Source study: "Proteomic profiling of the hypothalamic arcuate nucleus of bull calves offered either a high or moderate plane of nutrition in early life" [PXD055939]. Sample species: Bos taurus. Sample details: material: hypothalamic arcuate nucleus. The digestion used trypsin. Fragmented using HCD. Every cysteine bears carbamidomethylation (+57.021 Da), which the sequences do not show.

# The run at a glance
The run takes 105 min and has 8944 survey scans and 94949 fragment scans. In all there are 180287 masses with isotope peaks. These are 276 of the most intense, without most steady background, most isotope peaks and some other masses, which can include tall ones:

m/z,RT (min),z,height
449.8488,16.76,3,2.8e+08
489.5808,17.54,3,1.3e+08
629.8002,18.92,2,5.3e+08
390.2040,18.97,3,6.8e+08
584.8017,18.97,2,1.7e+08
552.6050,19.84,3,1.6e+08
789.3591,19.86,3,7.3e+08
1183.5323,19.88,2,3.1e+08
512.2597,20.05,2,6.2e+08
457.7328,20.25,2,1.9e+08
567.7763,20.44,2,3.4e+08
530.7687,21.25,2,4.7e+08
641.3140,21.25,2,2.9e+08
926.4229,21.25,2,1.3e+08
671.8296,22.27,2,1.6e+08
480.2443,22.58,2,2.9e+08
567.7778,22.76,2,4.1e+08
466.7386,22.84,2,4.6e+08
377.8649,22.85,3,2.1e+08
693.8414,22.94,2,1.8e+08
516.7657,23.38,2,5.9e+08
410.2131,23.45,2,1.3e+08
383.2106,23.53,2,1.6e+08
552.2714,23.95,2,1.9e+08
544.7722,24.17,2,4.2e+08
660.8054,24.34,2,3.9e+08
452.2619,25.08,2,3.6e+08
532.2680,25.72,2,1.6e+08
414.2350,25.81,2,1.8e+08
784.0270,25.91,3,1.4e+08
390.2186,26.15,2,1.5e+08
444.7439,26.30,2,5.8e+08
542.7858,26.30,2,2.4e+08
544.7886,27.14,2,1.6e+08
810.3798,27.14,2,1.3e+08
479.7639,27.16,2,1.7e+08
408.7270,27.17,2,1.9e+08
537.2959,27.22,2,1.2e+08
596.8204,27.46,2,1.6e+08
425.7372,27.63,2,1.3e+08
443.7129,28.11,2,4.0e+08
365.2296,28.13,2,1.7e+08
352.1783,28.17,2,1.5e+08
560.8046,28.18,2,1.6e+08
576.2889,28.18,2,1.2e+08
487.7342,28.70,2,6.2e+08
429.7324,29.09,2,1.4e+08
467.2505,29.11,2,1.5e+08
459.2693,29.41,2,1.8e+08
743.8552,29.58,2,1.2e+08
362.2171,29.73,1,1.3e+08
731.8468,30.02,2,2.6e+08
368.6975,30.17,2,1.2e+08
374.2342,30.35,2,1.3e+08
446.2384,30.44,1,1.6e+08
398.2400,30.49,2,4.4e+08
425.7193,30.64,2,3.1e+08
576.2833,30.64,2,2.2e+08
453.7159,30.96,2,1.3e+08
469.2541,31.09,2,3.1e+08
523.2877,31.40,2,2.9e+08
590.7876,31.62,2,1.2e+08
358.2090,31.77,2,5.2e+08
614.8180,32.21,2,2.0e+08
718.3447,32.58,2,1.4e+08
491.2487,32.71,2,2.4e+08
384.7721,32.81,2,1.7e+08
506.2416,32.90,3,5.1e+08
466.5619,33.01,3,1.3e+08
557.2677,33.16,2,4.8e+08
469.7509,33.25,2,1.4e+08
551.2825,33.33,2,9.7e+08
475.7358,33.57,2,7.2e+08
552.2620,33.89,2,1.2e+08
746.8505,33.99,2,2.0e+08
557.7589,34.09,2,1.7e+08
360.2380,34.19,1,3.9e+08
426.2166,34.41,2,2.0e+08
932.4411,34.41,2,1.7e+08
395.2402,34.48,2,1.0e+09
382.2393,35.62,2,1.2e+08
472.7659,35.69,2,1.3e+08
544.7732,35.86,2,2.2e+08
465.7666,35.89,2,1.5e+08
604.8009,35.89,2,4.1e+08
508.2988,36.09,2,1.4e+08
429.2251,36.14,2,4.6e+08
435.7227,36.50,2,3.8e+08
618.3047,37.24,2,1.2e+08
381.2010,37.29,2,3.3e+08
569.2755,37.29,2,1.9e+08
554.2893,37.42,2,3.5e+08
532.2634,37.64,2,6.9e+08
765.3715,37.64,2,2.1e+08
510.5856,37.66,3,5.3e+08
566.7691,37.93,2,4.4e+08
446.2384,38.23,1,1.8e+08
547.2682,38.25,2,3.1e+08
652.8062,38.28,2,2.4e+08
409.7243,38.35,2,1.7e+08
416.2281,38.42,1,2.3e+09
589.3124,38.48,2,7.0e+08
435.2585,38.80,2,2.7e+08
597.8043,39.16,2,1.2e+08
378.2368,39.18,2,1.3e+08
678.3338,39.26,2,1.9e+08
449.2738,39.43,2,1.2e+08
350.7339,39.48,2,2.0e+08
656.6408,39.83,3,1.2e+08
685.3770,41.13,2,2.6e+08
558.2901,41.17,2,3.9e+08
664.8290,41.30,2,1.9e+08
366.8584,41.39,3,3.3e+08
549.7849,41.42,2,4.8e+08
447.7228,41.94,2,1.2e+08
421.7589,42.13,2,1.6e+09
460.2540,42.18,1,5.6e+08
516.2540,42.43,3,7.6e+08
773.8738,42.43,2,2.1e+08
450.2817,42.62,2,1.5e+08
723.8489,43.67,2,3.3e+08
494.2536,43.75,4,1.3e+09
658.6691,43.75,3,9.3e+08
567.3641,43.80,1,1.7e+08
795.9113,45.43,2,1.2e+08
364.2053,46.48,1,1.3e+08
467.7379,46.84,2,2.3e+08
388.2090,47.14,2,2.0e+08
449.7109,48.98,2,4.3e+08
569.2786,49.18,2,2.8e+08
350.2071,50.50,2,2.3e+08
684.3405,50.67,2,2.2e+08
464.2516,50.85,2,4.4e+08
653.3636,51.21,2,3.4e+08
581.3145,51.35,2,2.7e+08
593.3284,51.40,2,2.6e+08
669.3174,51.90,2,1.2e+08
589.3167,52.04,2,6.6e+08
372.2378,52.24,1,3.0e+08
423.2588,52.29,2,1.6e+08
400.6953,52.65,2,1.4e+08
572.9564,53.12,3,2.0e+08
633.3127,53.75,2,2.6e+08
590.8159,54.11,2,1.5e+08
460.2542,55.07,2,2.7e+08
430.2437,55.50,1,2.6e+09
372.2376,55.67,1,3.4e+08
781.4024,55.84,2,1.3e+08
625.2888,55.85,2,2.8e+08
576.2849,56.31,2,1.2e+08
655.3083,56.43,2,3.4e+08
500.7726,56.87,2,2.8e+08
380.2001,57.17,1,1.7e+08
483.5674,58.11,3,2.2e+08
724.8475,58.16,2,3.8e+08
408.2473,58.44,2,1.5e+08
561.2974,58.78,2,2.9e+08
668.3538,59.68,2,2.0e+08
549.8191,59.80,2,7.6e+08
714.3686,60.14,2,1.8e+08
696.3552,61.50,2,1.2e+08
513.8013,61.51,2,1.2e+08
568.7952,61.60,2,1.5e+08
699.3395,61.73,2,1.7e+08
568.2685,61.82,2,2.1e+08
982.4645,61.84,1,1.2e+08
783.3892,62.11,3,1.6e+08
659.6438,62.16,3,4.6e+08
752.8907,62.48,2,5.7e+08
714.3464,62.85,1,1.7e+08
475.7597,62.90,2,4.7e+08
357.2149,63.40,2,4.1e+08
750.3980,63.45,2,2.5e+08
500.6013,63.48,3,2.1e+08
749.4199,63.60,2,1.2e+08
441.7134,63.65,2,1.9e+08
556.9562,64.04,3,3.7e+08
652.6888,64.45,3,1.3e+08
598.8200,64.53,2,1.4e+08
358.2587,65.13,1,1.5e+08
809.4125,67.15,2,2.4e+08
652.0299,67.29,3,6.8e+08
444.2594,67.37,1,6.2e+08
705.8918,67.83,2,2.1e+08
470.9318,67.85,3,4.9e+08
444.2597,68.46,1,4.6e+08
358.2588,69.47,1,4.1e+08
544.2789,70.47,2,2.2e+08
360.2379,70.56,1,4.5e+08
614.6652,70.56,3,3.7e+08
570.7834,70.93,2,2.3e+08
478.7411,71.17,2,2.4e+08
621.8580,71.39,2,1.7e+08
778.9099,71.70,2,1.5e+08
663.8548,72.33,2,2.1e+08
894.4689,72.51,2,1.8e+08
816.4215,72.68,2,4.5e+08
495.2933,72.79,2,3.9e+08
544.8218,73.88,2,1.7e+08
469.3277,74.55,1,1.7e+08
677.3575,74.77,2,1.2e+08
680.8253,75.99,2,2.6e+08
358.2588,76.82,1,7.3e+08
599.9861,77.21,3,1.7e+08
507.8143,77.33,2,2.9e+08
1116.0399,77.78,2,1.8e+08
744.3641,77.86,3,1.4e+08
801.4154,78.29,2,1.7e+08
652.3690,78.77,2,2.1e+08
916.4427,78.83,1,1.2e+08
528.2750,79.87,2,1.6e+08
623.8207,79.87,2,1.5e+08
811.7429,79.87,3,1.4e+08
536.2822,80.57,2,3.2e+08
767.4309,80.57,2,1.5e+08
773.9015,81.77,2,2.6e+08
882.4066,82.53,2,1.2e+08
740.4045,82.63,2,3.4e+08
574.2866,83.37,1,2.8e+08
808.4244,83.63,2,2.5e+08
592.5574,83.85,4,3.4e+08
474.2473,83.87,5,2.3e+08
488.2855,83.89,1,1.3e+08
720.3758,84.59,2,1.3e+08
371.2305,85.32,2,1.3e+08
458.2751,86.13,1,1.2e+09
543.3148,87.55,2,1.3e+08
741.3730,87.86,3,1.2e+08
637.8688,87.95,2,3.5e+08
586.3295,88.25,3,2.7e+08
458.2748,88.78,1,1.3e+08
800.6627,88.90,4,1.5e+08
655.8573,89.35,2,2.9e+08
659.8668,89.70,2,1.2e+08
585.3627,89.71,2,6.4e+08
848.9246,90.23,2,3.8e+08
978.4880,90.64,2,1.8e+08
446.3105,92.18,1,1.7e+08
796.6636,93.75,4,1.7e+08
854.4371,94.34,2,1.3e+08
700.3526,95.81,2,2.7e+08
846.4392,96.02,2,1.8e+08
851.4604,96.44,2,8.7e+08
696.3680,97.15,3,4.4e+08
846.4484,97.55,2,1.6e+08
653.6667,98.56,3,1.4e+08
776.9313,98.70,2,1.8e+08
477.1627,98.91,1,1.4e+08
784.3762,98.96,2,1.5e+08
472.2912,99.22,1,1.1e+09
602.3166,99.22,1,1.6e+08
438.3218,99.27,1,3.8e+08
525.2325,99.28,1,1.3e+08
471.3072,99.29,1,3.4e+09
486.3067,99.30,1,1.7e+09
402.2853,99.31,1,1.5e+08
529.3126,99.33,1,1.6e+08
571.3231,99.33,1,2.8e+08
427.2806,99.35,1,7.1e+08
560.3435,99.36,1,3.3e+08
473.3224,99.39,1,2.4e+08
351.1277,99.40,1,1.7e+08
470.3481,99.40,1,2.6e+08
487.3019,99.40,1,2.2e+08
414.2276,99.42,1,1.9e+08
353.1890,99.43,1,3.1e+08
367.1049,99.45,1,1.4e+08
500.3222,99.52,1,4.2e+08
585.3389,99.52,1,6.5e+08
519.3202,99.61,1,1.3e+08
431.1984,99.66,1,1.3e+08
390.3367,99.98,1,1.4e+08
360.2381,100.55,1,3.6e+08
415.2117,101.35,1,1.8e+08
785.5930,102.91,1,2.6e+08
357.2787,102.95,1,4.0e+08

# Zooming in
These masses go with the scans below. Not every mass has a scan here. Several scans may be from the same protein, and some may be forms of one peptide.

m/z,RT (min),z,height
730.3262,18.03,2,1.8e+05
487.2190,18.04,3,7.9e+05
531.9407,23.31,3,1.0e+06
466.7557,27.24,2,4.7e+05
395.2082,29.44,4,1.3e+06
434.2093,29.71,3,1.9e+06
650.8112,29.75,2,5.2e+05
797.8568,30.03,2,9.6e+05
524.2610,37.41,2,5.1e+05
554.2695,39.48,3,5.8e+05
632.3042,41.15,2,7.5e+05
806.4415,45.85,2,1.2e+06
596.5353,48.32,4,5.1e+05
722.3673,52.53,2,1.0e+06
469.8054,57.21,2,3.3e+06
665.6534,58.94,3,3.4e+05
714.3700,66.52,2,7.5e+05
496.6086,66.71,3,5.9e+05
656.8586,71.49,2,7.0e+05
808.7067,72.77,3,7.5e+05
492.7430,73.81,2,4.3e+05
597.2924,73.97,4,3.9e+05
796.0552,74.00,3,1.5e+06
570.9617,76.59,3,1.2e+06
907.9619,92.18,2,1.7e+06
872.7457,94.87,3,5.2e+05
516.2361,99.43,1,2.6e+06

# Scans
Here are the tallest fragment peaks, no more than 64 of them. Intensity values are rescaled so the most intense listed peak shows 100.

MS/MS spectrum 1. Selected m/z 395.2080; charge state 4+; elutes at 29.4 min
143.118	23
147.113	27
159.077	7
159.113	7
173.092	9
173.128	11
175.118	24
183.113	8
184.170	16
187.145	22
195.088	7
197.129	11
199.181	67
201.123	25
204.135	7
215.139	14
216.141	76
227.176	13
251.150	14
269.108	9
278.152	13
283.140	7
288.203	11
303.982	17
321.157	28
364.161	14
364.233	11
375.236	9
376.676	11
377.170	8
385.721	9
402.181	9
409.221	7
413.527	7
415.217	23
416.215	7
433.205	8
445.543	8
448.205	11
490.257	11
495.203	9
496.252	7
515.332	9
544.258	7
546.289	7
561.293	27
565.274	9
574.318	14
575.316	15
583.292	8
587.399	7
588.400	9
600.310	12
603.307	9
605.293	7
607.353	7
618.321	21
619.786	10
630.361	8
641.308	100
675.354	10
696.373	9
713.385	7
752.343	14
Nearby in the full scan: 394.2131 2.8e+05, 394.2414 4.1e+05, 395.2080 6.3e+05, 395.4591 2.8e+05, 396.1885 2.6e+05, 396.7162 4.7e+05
Leading candidate: LILHGTSSQPEHMK
Est. probability: 99%
Peak identities: 147.113 y1; 199.181 a2; 227.176 b2; 278.152 y2; 321.157 y5^2; 364.161 int. PEH; 364.233 int. ILH; 376.676 y6-NH3^2; 409.221 int. LHGT; 413.527 y11^3; 415.217 y3; 495.203 int. PEHM; 544.258 y4; 619.786 y11^2; 641.308 y5; 752.343 y6-NH3

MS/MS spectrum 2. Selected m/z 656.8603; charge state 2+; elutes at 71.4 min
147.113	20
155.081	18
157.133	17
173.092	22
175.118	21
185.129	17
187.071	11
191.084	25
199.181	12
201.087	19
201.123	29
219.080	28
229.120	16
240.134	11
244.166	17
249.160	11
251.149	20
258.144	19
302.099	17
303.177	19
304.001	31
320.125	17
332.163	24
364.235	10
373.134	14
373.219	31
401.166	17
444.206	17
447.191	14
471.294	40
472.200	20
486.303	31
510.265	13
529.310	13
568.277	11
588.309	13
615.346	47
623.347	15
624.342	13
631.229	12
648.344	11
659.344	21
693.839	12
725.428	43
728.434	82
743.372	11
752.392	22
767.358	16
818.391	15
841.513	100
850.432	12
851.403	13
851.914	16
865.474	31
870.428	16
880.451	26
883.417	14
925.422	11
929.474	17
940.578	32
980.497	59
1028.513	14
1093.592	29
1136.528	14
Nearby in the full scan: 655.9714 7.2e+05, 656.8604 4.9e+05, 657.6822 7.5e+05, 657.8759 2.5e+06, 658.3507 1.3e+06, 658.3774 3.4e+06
Leading candidate: AN[Deamidated]GEVIIEIPTR
Est. probability: 99%
Peak identities: 175.118 y1; 187.071 b2; 302.099 int. N[Deamidated]GE; 373.134 b4; 373.219 y3; 401.166 int. N[Deamidated]GEV; 444.206 a5; 472.200 b5; 486.303 y4; 615.346 y5; 648.344 prec-NH3^2; 728.434 y6; 841.513 y7; 940.578 y8

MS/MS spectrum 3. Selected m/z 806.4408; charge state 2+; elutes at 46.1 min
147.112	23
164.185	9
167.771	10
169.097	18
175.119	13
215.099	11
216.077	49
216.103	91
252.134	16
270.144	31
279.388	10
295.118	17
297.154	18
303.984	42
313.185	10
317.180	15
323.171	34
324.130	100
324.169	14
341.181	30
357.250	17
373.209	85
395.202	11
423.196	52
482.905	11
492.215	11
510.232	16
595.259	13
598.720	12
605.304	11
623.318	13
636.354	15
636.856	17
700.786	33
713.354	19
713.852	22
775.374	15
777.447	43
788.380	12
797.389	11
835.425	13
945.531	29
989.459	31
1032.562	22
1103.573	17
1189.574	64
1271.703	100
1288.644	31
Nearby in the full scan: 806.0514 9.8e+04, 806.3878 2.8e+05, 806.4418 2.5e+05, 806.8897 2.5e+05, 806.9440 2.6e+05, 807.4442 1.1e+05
Leading candidate: PATAPAASPAPPPEPLK
Est. probability: 99%
Peak identities: 147.112 y1; 169.097 b2; 252.134 b3-H2O; 270.144 b3; 313.185 a4; 323.171 b4-H2O; 341.181 b4; 357.250 y3; 636.354 y13^2; 636.856 y13^2 iso1; 777.447 y7; 835.425 b10; 945.531 y9; 1032.562 y10; 1271.703 y13

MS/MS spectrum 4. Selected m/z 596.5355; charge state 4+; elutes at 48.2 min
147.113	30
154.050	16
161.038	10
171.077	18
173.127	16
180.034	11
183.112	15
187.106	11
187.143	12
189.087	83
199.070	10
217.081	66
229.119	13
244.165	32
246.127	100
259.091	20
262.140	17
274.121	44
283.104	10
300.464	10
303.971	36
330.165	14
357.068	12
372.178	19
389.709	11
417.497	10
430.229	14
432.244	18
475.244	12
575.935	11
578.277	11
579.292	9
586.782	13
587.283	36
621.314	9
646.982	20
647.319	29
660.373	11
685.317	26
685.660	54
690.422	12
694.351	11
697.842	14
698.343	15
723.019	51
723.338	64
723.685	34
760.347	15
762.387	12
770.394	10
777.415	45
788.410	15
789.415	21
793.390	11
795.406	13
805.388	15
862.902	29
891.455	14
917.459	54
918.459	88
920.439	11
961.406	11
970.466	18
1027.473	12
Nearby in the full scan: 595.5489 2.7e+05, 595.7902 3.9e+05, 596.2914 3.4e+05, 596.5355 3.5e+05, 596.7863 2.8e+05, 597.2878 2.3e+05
Leading candidate: SELDTIDSQHRVHEDIEMTK
Est. probability: 90%
Peak identities: 147.113 y1; 189.087 a2; 199.070 b2-H2O; 217.081 b2; 330.165 b3; 646.982 y16^3; 647.319 y16^3 iso1; 685.317 y17^3; 697.842 y11^2; 698.343 y11^2 iso1; 723.019 y18^3; 805.388 y13^2; 862.902 y14^2; 1027.473 y17^2

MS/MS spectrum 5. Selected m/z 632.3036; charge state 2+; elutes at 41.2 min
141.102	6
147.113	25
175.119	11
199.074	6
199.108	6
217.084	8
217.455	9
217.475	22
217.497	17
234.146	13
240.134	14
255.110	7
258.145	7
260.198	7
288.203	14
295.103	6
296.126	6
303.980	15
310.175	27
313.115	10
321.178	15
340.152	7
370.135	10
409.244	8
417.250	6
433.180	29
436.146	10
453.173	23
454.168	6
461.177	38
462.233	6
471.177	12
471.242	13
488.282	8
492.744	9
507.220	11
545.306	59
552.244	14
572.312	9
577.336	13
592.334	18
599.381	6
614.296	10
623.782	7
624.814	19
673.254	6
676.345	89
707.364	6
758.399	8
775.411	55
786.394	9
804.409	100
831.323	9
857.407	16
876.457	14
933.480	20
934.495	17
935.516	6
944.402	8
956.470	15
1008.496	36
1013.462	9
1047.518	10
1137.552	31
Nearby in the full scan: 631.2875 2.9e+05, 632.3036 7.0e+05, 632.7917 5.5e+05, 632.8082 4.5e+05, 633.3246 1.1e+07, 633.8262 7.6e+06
Leading candidate: ESNGTVMGAELR
Est. probability: 99%
Peak identities: 175.119 y1; 199.074 b2-H2O; 217.084 b2; 240.134 int. GTV-H2O; 258.145 int. GTV; 288.203 y2; 313.115 b3-H2O; 370.135 b4-H2O; 417.250 y3; 471.177 b5-H2O; 488.282 y4; 545.306 y5; 623.782 prec-NH3^2; 676.345 y6; 758.399 y7-NH3; 775.411 y7; 876.457 y8; 933.480 y9; 1047.518 y10

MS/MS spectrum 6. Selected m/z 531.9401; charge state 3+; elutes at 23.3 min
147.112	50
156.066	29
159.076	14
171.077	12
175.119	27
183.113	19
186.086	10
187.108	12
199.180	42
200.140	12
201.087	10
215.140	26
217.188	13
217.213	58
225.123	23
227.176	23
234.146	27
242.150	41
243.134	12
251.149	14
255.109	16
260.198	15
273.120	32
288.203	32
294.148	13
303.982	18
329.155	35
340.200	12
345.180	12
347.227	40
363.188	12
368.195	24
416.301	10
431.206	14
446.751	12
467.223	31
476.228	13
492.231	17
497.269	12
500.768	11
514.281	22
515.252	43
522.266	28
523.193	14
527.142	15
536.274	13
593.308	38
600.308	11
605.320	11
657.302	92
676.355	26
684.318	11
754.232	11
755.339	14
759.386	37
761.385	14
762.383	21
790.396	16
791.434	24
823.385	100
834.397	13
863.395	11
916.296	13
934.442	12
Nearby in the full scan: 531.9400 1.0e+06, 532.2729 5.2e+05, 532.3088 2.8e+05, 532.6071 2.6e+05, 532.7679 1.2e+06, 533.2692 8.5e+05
Relative to scan 1, the neutral mass is about 16.00 Da heavier. Shared peaks include scan 1's b2 and y1. Shifted by that mass, divided by the ion's charge: scan 1's y2 to 294.148, y3 to 431.206, y5 to 657.302, y5^2 to 329.155.
Leading candidate: LILHGTSSQPEHM[Oxidation]K
Est. probability: 90%
Peak identities: 147.112 y1; 199.180 a2; 227.176 b2; 294.148 y2; 329.155 y5^2; 431.206 y3; 657.302 y5; 684.318 y12^2; 791.434 b8-H2O
Probable co-eluting peptide: LQM[Oxidation]AIEESK, charge 2, m/z 532.77; its peaks: 234.146 y2; 242.150 b2; 363.188 y3; 492.231 y4; 676.355 y6; 823.385 y7

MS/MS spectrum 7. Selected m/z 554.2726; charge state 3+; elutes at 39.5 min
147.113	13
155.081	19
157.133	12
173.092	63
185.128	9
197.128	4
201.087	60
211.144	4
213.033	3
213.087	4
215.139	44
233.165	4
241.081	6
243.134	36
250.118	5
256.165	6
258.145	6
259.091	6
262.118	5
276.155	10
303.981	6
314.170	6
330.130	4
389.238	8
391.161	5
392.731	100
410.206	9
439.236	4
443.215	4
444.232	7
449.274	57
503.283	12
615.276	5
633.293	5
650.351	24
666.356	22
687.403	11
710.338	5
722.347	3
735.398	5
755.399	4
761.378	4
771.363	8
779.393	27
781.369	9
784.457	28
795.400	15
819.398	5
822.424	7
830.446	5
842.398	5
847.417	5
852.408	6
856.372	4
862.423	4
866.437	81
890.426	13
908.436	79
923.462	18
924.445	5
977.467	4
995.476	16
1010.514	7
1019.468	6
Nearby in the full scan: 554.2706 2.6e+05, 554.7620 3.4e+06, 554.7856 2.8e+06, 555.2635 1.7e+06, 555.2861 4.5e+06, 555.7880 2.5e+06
Leading candidate: RDELAEGAPSEAM[Oxidation]LR
Est. probability: 60%
Alternatives: another sequence or form - 40%
Peak identities: 410.206 y7^2; 722.347 y6; 755.399 y7-CH4SO; 771.363 b7; 819.398 y7; 842.398 b8; 890.426 y8
Probable co-eluting peptide: ALAAAGYDVEK, charge 2, m/z 554.29; its peaks: 147.113 y1; 185.128 b2; 256.165 b3; 276.155 y2; 710.338 y6; 781.369 y7; 852.408 y8

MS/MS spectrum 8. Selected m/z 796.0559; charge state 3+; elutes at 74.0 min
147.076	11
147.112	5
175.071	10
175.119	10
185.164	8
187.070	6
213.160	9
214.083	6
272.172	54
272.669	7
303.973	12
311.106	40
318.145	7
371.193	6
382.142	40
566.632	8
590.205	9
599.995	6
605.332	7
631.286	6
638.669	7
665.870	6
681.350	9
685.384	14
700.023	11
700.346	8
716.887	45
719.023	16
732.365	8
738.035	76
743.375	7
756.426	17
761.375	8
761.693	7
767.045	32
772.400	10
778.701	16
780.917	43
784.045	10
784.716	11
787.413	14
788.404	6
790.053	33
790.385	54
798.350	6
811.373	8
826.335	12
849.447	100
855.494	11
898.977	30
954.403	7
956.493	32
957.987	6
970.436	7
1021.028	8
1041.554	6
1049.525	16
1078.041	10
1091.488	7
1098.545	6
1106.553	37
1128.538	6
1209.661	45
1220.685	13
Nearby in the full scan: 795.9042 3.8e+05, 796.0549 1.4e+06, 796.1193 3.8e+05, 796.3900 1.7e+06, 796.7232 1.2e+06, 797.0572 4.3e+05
Leading candidate: SSGGGEDVHQGFQNLLSEVNRR
Est. probability: 99%
Peak identities: 147.076 a2; 175.071 b2; 175.119 y1; 187.070 int. GE; 214.083 b3-H2O; 272.669 y4^2; 590.205 b7; 716.887 y12^2; 719.023 y19^3; 738.035 y20^3; 743.375 y6-NH3; 767.045 y21^3; 772.400 y13-NH3^2; 780.917 y13^2; 790.053 prec-H2O^3; 790.385 prec-NH3^3; 826.335 b9; 849.447 y14^2; 898.977 y15^2; 954.403 b10; 956.493 y16^2; 1021.028 y17^2; 1049.525 y18^2; 1078.041 y19^2; 1106.553 y20^2
Probable co-eluting peptide: M[Oxidation]YAPAWVAPEALQK, charge 2, m/z 795.90; its peaks: 147.112 y1; 311.106 b2; 382.142 b3; 685.384 y6; 756.426 y7; 855.494 y8; 1209.661 y11

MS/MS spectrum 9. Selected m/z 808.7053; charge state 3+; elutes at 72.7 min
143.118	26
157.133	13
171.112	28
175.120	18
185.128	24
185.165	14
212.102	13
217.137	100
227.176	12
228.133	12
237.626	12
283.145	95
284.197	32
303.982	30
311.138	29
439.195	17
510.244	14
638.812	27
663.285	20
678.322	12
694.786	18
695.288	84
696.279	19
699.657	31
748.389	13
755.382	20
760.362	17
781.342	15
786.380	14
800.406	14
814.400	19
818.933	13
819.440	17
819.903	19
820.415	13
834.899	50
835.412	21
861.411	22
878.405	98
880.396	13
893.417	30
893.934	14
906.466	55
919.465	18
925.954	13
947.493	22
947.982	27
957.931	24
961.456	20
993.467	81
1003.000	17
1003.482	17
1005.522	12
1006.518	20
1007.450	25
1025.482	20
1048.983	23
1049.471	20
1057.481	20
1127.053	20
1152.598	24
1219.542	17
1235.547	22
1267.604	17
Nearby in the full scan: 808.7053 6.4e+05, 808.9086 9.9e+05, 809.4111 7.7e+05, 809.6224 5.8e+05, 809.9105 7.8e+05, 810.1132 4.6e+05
Leading candidate: FYQAEM[Oxidation]EELDFVSATEQSRK
Est. probability: 99%
Peak identities: 283.145 a2; 311.138 b2; 439.195 b3; 510.244 b4; 748.389 y6; 755.382 y13^2; 819.440 y7; 819.903 y14^2; 893.417 y15^2; 906.466 y8; 957.931 y16^2; 961.456 y17-CH4SO^2; 993.467 y17^2; 1005.522 y9; 1025.482 y18-CH4SO^2; 1048.983 y18-NH3^2; 1057.481 y18^2; 1152.598 y10; 1267.604 y11
Probable co-eluting peptide: AVLVDLEPGTM[Oxidation]DSVR, charge 2, m/z 809.41; its peaks: 171.112 b2; 175.120 y1; 284.197 b3; 878.405 y8; 1007.450 y9; 1235.547 y11

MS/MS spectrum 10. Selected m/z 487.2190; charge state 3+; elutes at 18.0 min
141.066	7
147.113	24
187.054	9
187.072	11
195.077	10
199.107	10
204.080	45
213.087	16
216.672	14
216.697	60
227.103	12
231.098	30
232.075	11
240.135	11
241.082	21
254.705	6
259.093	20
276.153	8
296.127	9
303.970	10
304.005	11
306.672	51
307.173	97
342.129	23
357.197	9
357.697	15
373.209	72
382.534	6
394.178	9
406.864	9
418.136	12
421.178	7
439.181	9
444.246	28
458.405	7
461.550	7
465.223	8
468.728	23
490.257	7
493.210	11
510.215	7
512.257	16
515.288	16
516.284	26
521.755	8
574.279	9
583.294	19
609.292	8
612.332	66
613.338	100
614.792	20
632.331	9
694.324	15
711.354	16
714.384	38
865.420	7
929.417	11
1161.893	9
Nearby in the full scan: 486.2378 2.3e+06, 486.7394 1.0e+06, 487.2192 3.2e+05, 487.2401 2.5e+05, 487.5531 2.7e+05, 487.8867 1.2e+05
Leading candidate: CAGEIAM[Oxidation]QANNHK
Est. probability: 99%
Peak identities: 147.113 y1; 204.080 a2; 232.075 b2; 418.136 b4; 421.178 y7-NH3^2; 465.223 y8^2; 512.257 y4; 521.755 y9^2; 583.294 y5; 614.792 y11^2; 694.324 y6-NH3; 711.354 y6; 929.417 y8

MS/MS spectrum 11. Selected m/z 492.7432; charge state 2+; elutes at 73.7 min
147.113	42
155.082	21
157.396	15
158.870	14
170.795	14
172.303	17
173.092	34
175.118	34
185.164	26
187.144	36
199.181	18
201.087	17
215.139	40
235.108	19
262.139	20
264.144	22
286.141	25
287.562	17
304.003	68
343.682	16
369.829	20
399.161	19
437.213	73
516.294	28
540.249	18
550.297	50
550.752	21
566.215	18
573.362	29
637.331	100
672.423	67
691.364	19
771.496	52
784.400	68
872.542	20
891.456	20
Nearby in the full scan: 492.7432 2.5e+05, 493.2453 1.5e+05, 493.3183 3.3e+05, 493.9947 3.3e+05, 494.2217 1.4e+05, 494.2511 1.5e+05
Leading candidate: EAFSLFDR
Est. probability: 99%
Peak identities: 173.092 a2; 175.118 y1; 201.087 b2; 437.213 y3; 550.297 y4; 637.331 y5; 784.400 y6

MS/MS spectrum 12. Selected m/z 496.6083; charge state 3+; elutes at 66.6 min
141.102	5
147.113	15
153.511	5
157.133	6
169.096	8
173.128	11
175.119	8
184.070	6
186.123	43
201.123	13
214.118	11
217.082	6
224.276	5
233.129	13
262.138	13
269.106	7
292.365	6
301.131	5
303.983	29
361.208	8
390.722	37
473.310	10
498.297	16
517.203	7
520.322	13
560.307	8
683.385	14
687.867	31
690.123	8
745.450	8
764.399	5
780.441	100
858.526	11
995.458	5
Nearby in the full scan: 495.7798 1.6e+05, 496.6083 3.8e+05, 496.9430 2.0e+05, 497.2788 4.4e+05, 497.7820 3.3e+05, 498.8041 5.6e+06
Leading candidate: ISEYHLTALVVDK
Est. probability: 99%
Peak identities: 147.113 y1; 173.128 a2; 201.123 b2; 262.138 y2; 361.208 y3; 498.297 y9^2; 517.203 int. SEYH; 687.867 y12^2; 745.450 y7; 858.526 y8

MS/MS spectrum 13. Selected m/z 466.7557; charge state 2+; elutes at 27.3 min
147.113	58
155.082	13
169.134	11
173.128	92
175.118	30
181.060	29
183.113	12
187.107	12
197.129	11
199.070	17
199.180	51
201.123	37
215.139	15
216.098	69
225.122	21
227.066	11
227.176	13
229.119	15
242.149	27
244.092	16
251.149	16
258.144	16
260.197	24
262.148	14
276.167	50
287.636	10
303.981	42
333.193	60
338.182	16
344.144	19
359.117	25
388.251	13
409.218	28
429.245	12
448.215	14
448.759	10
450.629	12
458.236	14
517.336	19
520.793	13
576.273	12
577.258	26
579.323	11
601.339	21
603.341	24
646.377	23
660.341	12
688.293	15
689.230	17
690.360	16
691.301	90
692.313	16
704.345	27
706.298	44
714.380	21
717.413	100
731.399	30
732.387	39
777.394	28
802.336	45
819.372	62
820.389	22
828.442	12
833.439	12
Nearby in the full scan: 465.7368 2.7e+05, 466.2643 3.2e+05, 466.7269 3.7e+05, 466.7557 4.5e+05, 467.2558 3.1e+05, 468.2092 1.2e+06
Leading candidate: SQAEAVSLK
Est. probability: 98%
Peak identities: 147.113 y1; 199.070 b2-NH3; 215.139 y4-NH3^2; 216.098 b2; 258.144 int. AVS; 260.197 y2; 517.336 y5; 646.377 y6; 717.413 y7; 828.442 y8-NH3

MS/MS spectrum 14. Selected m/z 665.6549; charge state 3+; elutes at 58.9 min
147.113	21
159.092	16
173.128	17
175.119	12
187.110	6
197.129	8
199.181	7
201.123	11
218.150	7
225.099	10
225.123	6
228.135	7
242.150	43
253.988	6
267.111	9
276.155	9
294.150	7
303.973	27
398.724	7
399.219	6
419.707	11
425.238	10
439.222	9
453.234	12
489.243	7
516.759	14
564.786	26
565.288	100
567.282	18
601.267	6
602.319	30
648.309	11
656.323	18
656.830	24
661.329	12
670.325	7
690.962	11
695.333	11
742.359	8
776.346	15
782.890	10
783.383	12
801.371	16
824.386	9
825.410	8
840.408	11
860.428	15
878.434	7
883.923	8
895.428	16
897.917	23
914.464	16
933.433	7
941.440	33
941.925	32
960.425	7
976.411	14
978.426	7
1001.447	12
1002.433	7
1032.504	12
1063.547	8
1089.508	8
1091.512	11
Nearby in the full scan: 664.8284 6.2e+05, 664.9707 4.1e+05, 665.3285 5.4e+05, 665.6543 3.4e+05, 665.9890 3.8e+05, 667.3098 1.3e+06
Leading candidate: LSDDDRVIWAEQQYEK
Est. probability: 99%
Peak identities: 147.113 y1; 159.092 Imm-W; 173.128 a2; 201.123 b2; 276.155 y2; 439.222 y3; 567.282 y4; 695.333 y5; 782.890 y12^2; 801.371 b7; 824.386 y6; 840.408 y13^2; 895.428 y7; 897.917 y14^2; 914.464 b8; 941.440 y15^2

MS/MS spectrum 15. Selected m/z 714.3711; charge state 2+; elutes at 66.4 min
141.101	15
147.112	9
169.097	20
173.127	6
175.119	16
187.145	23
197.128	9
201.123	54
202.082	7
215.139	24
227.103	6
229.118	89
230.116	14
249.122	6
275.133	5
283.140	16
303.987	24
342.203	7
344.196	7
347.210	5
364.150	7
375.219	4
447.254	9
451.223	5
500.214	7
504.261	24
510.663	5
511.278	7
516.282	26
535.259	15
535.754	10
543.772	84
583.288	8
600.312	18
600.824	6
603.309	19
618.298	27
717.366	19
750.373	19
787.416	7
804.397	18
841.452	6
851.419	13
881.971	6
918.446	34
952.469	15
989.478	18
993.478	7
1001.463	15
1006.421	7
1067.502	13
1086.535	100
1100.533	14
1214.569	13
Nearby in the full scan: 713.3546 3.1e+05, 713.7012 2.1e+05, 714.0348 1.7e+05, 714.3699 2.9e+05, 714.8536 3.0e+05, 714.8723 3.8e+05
Leading candidate: DLLPANSVNPMTR
Est. probability: 99%
Peak identities: 141.101 int. PA-CO; 169.097 int. PA; 175.119 y1; 201.123 a2; 202.082 int. NS; 229.118 b2; 283.140 int. PAN; 342.203 b3; 504.261 y4; 535.259 y10-NH3^2; 543.772 y10^2; 600.312 y11^2; 618.298 y5; 717.366 y6; 804.397 y7; 918.446 y8; 989.478 y9; 1086.535 y10
Probable co-eluting peptide: LTFDTTFSPNTGK, charge 2, m/z 714.86; its peaks: 147.112 y1; 215.139 b2; 603.309 y6; 750.373 y7; 851.419 y8; 952.469 y9; 1067.502 y10; 1214.569 y11

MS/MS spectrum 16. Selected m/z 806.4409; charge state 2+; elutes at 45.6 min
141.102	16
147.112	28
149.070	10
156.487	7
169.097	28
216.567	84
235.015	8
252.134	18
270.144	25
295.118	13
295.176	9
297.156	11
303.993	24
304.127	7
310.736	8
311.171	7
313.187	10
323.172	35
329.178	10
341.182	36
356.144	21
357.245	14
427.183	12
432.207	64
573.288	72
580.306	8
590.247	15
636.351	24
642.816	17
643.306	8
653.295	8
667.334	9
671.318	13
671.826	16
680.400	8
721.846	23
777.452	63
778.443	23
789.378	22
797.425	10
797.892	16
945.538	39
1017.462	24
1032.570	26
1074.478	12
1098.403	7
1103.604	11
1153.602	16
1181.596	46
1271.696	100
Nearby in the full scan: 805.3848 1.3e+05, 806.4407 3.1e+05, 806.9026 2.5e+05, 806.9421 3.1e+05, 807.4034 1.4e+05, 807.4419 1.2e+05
Same precursor as scan 3. Recurring here: that scan's b4, y1, y3, y7, y9, y10, y13 and y13^2.
Leading candidate: PATAPAASPAPPPEPLK
Est. probability: 99%
Peak identities: 141.102 a2; 147.112 y1; 169.097 b2; 252.134 b3-H2O; 270.144 b3; 311.171 int. APAA; 313.187 a4; 323.172 b4-H2O; 341.182 b4; 357.245 y3; 580.306 b7; 636.351 y13^2; 667.334 b8; 680.400 y6; 777.452 y7; 797.425 prec-H2O^2; 945.538 y9; 1032.570 y10; 1103.604 y11; 1271.696 y13

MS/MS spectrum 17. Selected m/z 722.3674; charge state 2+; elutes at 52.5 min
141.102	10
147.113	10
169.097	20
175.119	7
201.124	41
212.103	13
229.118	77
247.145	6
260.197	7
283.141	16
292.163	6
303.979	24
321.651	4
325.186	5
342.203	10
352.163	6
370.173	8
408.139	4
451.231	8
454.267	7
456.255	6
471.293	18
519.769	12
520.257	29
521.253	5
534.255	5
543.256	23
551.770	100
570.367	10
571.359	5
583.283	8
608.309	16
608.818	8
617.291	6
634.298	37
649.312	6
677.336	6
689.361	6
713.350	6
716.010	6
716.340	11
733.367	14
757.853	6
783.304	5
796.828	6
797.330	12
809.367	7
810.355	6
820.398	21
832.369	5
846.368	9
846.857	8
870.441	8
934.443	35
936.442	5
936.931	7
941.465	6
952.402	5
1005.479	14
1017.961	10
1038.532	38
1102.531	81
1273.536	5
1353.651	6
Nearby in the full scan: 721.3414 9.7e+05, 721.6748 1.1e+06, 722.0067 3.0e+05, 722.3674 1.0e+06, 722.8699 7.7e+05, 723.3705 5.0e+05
Against scan 15, the neutral mass is about 15.99 Da heavier. Shared peaks include scan 15's b2, b3 and y1. Shifted by that mass: that scan's y4 to 520.257, y5 to 634.298, y6 to 733.367, y7 to 820.398, y8 to 934.443.
Leading candidate: DLLPANSVNPM[Oxidation]TR
Est. probability: 99%
Peak identities: 141.102 int. PA-CO; 169.097 int. PA; 175.119 y1; 201.124 a2; 212.103 int. NP; 229.118 b2; 283.141 int. PAN; 342.203 b3; 370.173 int. PANS; 456.255 y4-CH4SO; 519.769 y10-CH4SO^2; 520.257 y4; 543.256 y10-NH3^2; 551.770 y10^2; 583.283 int. PANSVN; 608.309 y11^2; 634.298 y5; 716.340 y6-NH3; 733.367 y6; 820.398 y7; 870.441 y8-CH4SO; 934.443 y8; 1005.479 y9; 1038.532 y10-CH4SO; 1102.531 y10

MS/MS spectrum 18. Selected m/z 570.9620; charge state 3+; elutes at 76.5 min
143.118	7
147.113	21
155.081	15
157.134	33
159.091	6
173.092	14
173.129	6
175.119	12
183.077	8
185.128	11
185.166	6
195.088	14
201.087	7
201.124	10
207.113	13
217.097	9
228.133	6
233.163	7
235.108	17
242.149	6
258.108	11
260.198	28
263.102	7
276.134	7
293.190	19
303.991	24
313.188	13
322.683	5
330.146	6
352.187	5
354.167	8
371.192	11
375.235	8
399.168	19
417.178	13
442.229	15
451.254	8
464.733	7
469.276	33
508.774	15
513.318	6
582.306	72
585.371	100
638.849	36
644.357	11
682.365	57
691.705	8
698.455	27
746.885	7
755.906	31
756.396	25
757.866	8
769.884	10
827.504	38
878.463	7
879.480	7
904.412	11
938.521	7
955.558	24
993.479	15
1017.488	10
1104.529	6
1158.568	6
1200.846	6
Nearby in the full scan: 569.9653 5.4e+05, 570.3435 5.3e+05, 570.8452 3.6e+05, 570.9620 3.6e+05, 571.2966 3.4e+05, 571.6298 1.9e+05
Leading candidate: EAFSLFDRTPTGELK
Est. probability: 99%
Peak identities: 147.113 y1; 173.092 a2; 183.077 b2-H2O; 201.087 b2; 260.198 y2; 322.683 y6^2; 330.146 b3-H2O; 417.178 b4-H2O; 451.254 y8^2; 508.774 y9^2; 582.306 y10^2; 638.849 y11^2; 644.357 y6; 682.365 y12^2; 746.885 y13-H2O^2; 755.906 y13^2
Probable co-eluting peptide: ALQELPLSLR, charge 2, m/z 570.34; its peaks: 175.119 y1; 185.128 b2; 313.188 b3; 375.235 y3; 442.229 b4; 585.371 y5; 698.455 y6; 827.504 y7; 955.558 y8

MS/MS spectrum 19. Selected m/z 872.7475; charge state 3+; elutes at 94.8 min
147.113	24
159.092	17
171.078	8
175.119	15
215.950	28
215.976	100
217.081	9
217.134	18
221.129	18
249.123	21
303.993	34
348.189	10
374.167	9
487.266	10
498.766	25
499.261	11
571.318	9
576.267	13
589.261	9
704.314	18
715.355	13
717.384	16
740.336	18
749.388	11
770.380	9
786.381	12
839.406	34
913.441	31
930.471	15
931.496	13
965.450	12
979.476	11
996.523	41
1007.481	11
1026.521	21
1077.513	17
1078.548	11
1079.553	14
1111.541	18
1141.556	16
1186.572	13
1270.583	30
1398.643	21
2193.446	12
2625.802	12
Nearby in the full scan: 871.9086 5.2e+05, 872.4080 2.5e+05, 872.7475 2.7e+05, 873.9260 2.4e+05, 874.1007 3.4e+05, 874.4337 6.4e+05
Leading candidate: DM[Oxidation]QHLVVWTSEYDPLANNPGWK
Est. probability: 90%
Peak identities: 147.113 y1; 159.092 Imm-W; 487.266 y4; 498.766 y9^2; 715.355 y6; 740.336 b6; 786.381 y7; 839.406 b7; 979.476 y17-H2O^2; 996.523 y9; 1007.481 b8-H2O; 1111.541 y10
Probable co-eluting peptide: TFVQEDIYAEFVER, charge 2, m/z 873.42; its peaks: 175.119 y1; 249.123 b2; 348.189 b3; 913.441 y7; 1026.521 y8; 1141.556 y9; 1398.643 y11

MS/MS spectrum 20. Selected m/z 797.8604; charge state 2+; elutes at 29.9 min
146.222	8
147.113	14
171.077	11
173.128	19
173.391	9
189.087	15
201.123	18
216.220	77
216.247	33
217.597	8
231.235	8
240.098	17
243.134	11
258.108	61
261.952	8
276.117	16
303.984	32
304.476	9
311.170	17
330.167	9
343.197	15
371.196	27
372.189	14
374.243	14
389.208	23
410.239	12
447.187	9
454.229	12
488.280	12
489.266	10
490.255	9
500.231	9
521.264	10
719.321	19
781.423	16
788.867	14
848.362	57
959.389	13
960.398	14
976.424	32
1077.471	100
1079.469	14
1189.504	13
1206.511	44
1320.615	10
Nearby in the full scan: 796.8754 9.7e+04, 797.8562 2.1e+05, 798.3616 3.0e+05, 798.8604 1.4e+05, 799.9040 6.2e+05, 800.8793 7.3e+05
Leading candidate: STSLETQEDDDNIK
Est. probability: 99%
Peak identities: 147.113 y1; 171.077 b2-H2O; 173.128 int. SL-CO; 189.087 b2; 201.123 int. SL; 243.134 int. LE; 258.108 b3-H2O; 276.117 b3; 330.167 int. SLE; 371.196 b4-H2O; 374.243 y3; 389.208 b4; 489.266 y4; 500.231 b5-H2O; 719.321 y6; 848.362 y7; 959.389 y8-NH3; 960.398 y8-NH3 iso1; 976.424 y8; 1077.471 y9; 1206.511 y10

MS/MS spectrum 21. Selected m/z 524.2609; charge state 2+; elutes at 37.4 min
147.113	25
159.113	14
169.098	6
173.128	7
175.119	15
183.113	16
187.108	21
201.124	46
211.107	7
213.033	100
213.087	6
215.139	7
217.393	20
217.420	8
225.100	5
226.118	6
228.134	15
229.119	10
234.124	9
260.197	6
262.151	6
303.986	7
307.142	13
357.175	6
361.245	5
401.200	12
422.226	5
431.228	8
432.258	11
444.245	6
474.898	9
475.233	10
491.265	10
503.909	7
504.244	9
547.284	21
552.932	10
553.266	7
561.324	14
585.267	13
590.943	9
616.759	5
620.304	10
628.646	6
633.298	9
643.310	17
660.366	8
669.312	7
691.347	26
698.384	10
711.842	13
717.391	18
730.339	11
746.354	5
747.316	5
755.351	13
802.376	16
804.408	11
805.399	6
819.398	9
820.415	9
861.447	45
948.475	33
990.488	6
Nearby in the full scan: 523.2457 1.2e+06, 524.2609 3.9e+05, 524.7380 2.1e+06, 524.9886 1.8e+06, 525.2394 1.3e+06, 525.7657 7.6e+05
Leading candidate: DLQAEALCK
Est. probability: 99%
Peak identities: 147.113 y1; 201.124 a2; 211.107 b2-H2O; 229.119 b2; 307.142 y2; 357.175 b3; 401.200 y7-H2O^2; 491.265 y4; 620.304 y5; 691.347 y6; 802.376 y7-NH3; 819.398 y7
Probable co-eluting peptide: VSGSGLDSLGR, charge 2, m/z 524.28; its peaks: 175.119 y1; 187.108 b2; 432.258 y4; 547.284 y5; 660.366 y6; 717.391 y7; 861.447 y9; 948.475 y10

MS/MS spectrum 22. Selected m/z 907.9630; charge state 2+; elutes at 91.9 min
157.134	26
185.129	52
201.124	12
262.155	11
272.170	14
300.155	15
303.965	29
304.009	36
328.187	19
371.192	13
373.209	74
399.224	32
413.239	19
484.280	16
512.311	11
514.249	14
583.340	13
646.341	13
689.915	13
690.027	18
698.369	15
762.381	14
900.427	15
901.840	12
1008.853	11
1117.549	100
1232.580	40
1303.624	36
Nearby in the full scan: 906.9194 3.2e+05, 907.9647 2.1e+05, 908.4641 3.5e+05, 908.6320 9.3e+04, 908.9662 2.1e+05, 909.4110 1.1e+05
Leading candidate: ALVDLADPSTWSSVPEK
Est. probability: 90%
Peak identities: 157.134 a2; 185.129 b2; 300.155 int. DLA; 328.187 int. LVD; 371.192 int. SSVP; 373.209 y3; 399.224 b4; 512.311 b5; 583.340 b6; 646.341 y6; 698.369 b7; 1117.549 y10; 1232.580 y11; 1303.624 y12

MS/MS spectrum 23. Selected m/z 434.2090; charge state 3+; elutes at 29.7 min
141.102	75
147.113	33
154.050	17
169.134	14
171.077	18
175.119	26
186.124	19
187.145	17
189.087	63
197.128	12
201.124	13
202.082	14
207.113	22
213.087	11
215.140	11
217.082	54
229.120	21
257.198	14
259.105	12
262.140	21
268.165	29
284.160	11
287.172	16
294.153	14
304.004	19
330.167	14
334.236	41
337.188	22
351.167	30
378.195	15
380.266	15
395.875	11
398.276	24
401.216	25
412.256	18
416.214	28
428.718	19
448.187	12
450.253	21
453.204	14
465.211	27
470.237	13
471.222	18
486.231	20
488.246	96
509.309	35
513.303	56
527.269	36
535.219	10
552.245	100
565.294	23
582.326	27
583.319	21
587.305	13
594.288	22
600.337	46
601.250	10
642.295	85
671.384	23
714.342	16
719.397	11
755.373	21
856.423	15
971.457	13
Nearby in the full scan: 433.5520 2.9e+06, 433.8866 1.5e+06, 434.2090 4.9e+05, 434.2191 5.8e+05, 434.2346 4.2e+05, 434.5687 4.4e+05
Against scan 4, the neutral mass is about 1082.51 Da lighter. The peaks in common include scan 4's b2 and b3. Moved by the same mass, divided by the ion's charge: scan 4's y17^2 to 486.231 (y8^2 here).
Leading candidate: SELDTIDSQHR
Est. probability: 99%
Peak identities: 175.119 y1; 189.087 a2; 217.082 b2; 330.167 b3; 378.195 y6^2; 428.718 y7^2; 486.231 y8^2; 527.269 y4; 642.295 y5; 755.373 y6; 856.423 y7; 971.457 y8

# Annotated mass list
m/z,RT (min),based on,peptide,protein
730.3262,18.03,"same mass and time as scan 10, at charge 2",CAGEIAM[Oxidation]QANNHK,PCSK1
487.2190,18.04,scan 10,CAGEIAM[Oxidation]QANNHK,PCSK1
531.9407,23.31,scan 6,LILHGTSSQPEHM[Oxidation]K,PCSK1
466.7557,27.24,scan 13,SQAEAVSLK,LAMC3
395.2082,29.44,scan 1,LILHGTSSQPEHMK,PCSK1
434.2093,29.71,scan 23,SELDTIDSQHR,SLC1A2
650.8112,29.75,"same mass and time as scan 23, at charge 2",SELDTIDSQHR,SLC1A2
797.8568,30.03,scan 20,STSLETQEDDDNIK,ELP2
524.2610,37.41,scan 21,DLQAEALCK,BAG1
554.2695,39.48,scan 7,RDELAEGAPSEAM[Oxidation]LR (uncertain),"PCSK1, if the peptide is right"
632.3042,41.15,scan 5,ESNGTVMGAELR,MYL4
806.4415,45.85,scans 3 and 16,PATAPAASPAPPPEPLK,MYL4
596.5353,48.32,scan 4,SELDTIDSQHRVHEDIEMTK,SLC1A2
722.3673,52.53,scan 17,DLLPANSVNPM[Oxidation]TR,SERPINB6
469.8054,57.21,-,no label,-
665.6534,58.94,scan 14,LSDDDRVIWAEQQYEK,PCSK1
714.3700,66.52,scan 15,DLLPANSVNPMTR,SERPINB6
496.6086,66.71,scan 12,ISEYHLTALVVDK,CDH5
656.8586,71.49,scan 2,AN[Deamidated]GEVIIEIPTR,PCSK1
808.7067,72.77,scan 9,FYQAEM[Oxidation]EELDFVSATEQSRK,SERPINB6
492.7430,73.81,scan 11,EAFSLFDR,MYL4
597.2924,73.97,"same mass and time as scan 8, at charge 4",SSGGGEDVHQGFQNLLSEVNRR,SERPINB6
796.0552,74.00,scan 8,SSGGGEDVHQGFQNLLSEVNRR,SERPINB6
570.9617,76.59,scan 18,EAFSLFDRTPTGELK,MYL4
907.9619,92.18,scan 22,ALVDLADPSTWSSVPEK,PCSK1
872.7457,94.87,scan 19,DM[Oxidation]QHLVVWTSEYDPLANNPGWK,PCSK1
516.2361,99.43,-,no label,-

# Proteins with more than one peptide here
- Scans 1, 2, 6, 10, 14, 19 and 22: 6 peptides of Neuroendocrine convertase 1 (PCSK1, Q9GLR1). These scans cover residues 90-105, 212-224, 406-427, 448-464, 481-492 and 589-602 of its 753 residues. Scan 7 may belong here too.
- Scans 3, 5, 11, 16 and 18: 4 peptides of Myosin light chain 4 (MYL4, A0AAA9SGS4). These scans cover residues 109-125, 148-162 and 235-246 of its 287 residues.
- Scans 4 and 23: 2 peptides of Amino acid transporter (SLC1A2, A0AAA9S3R5). These scans cover residues 543-562 of its 618 residues.
- Scans 8, 9, 15 and 17: 3 peptides of Serpin B6 (SERPINB6, O02739). These scans cover residues 62-83, 114-133 and 149-161 of its 378 residues.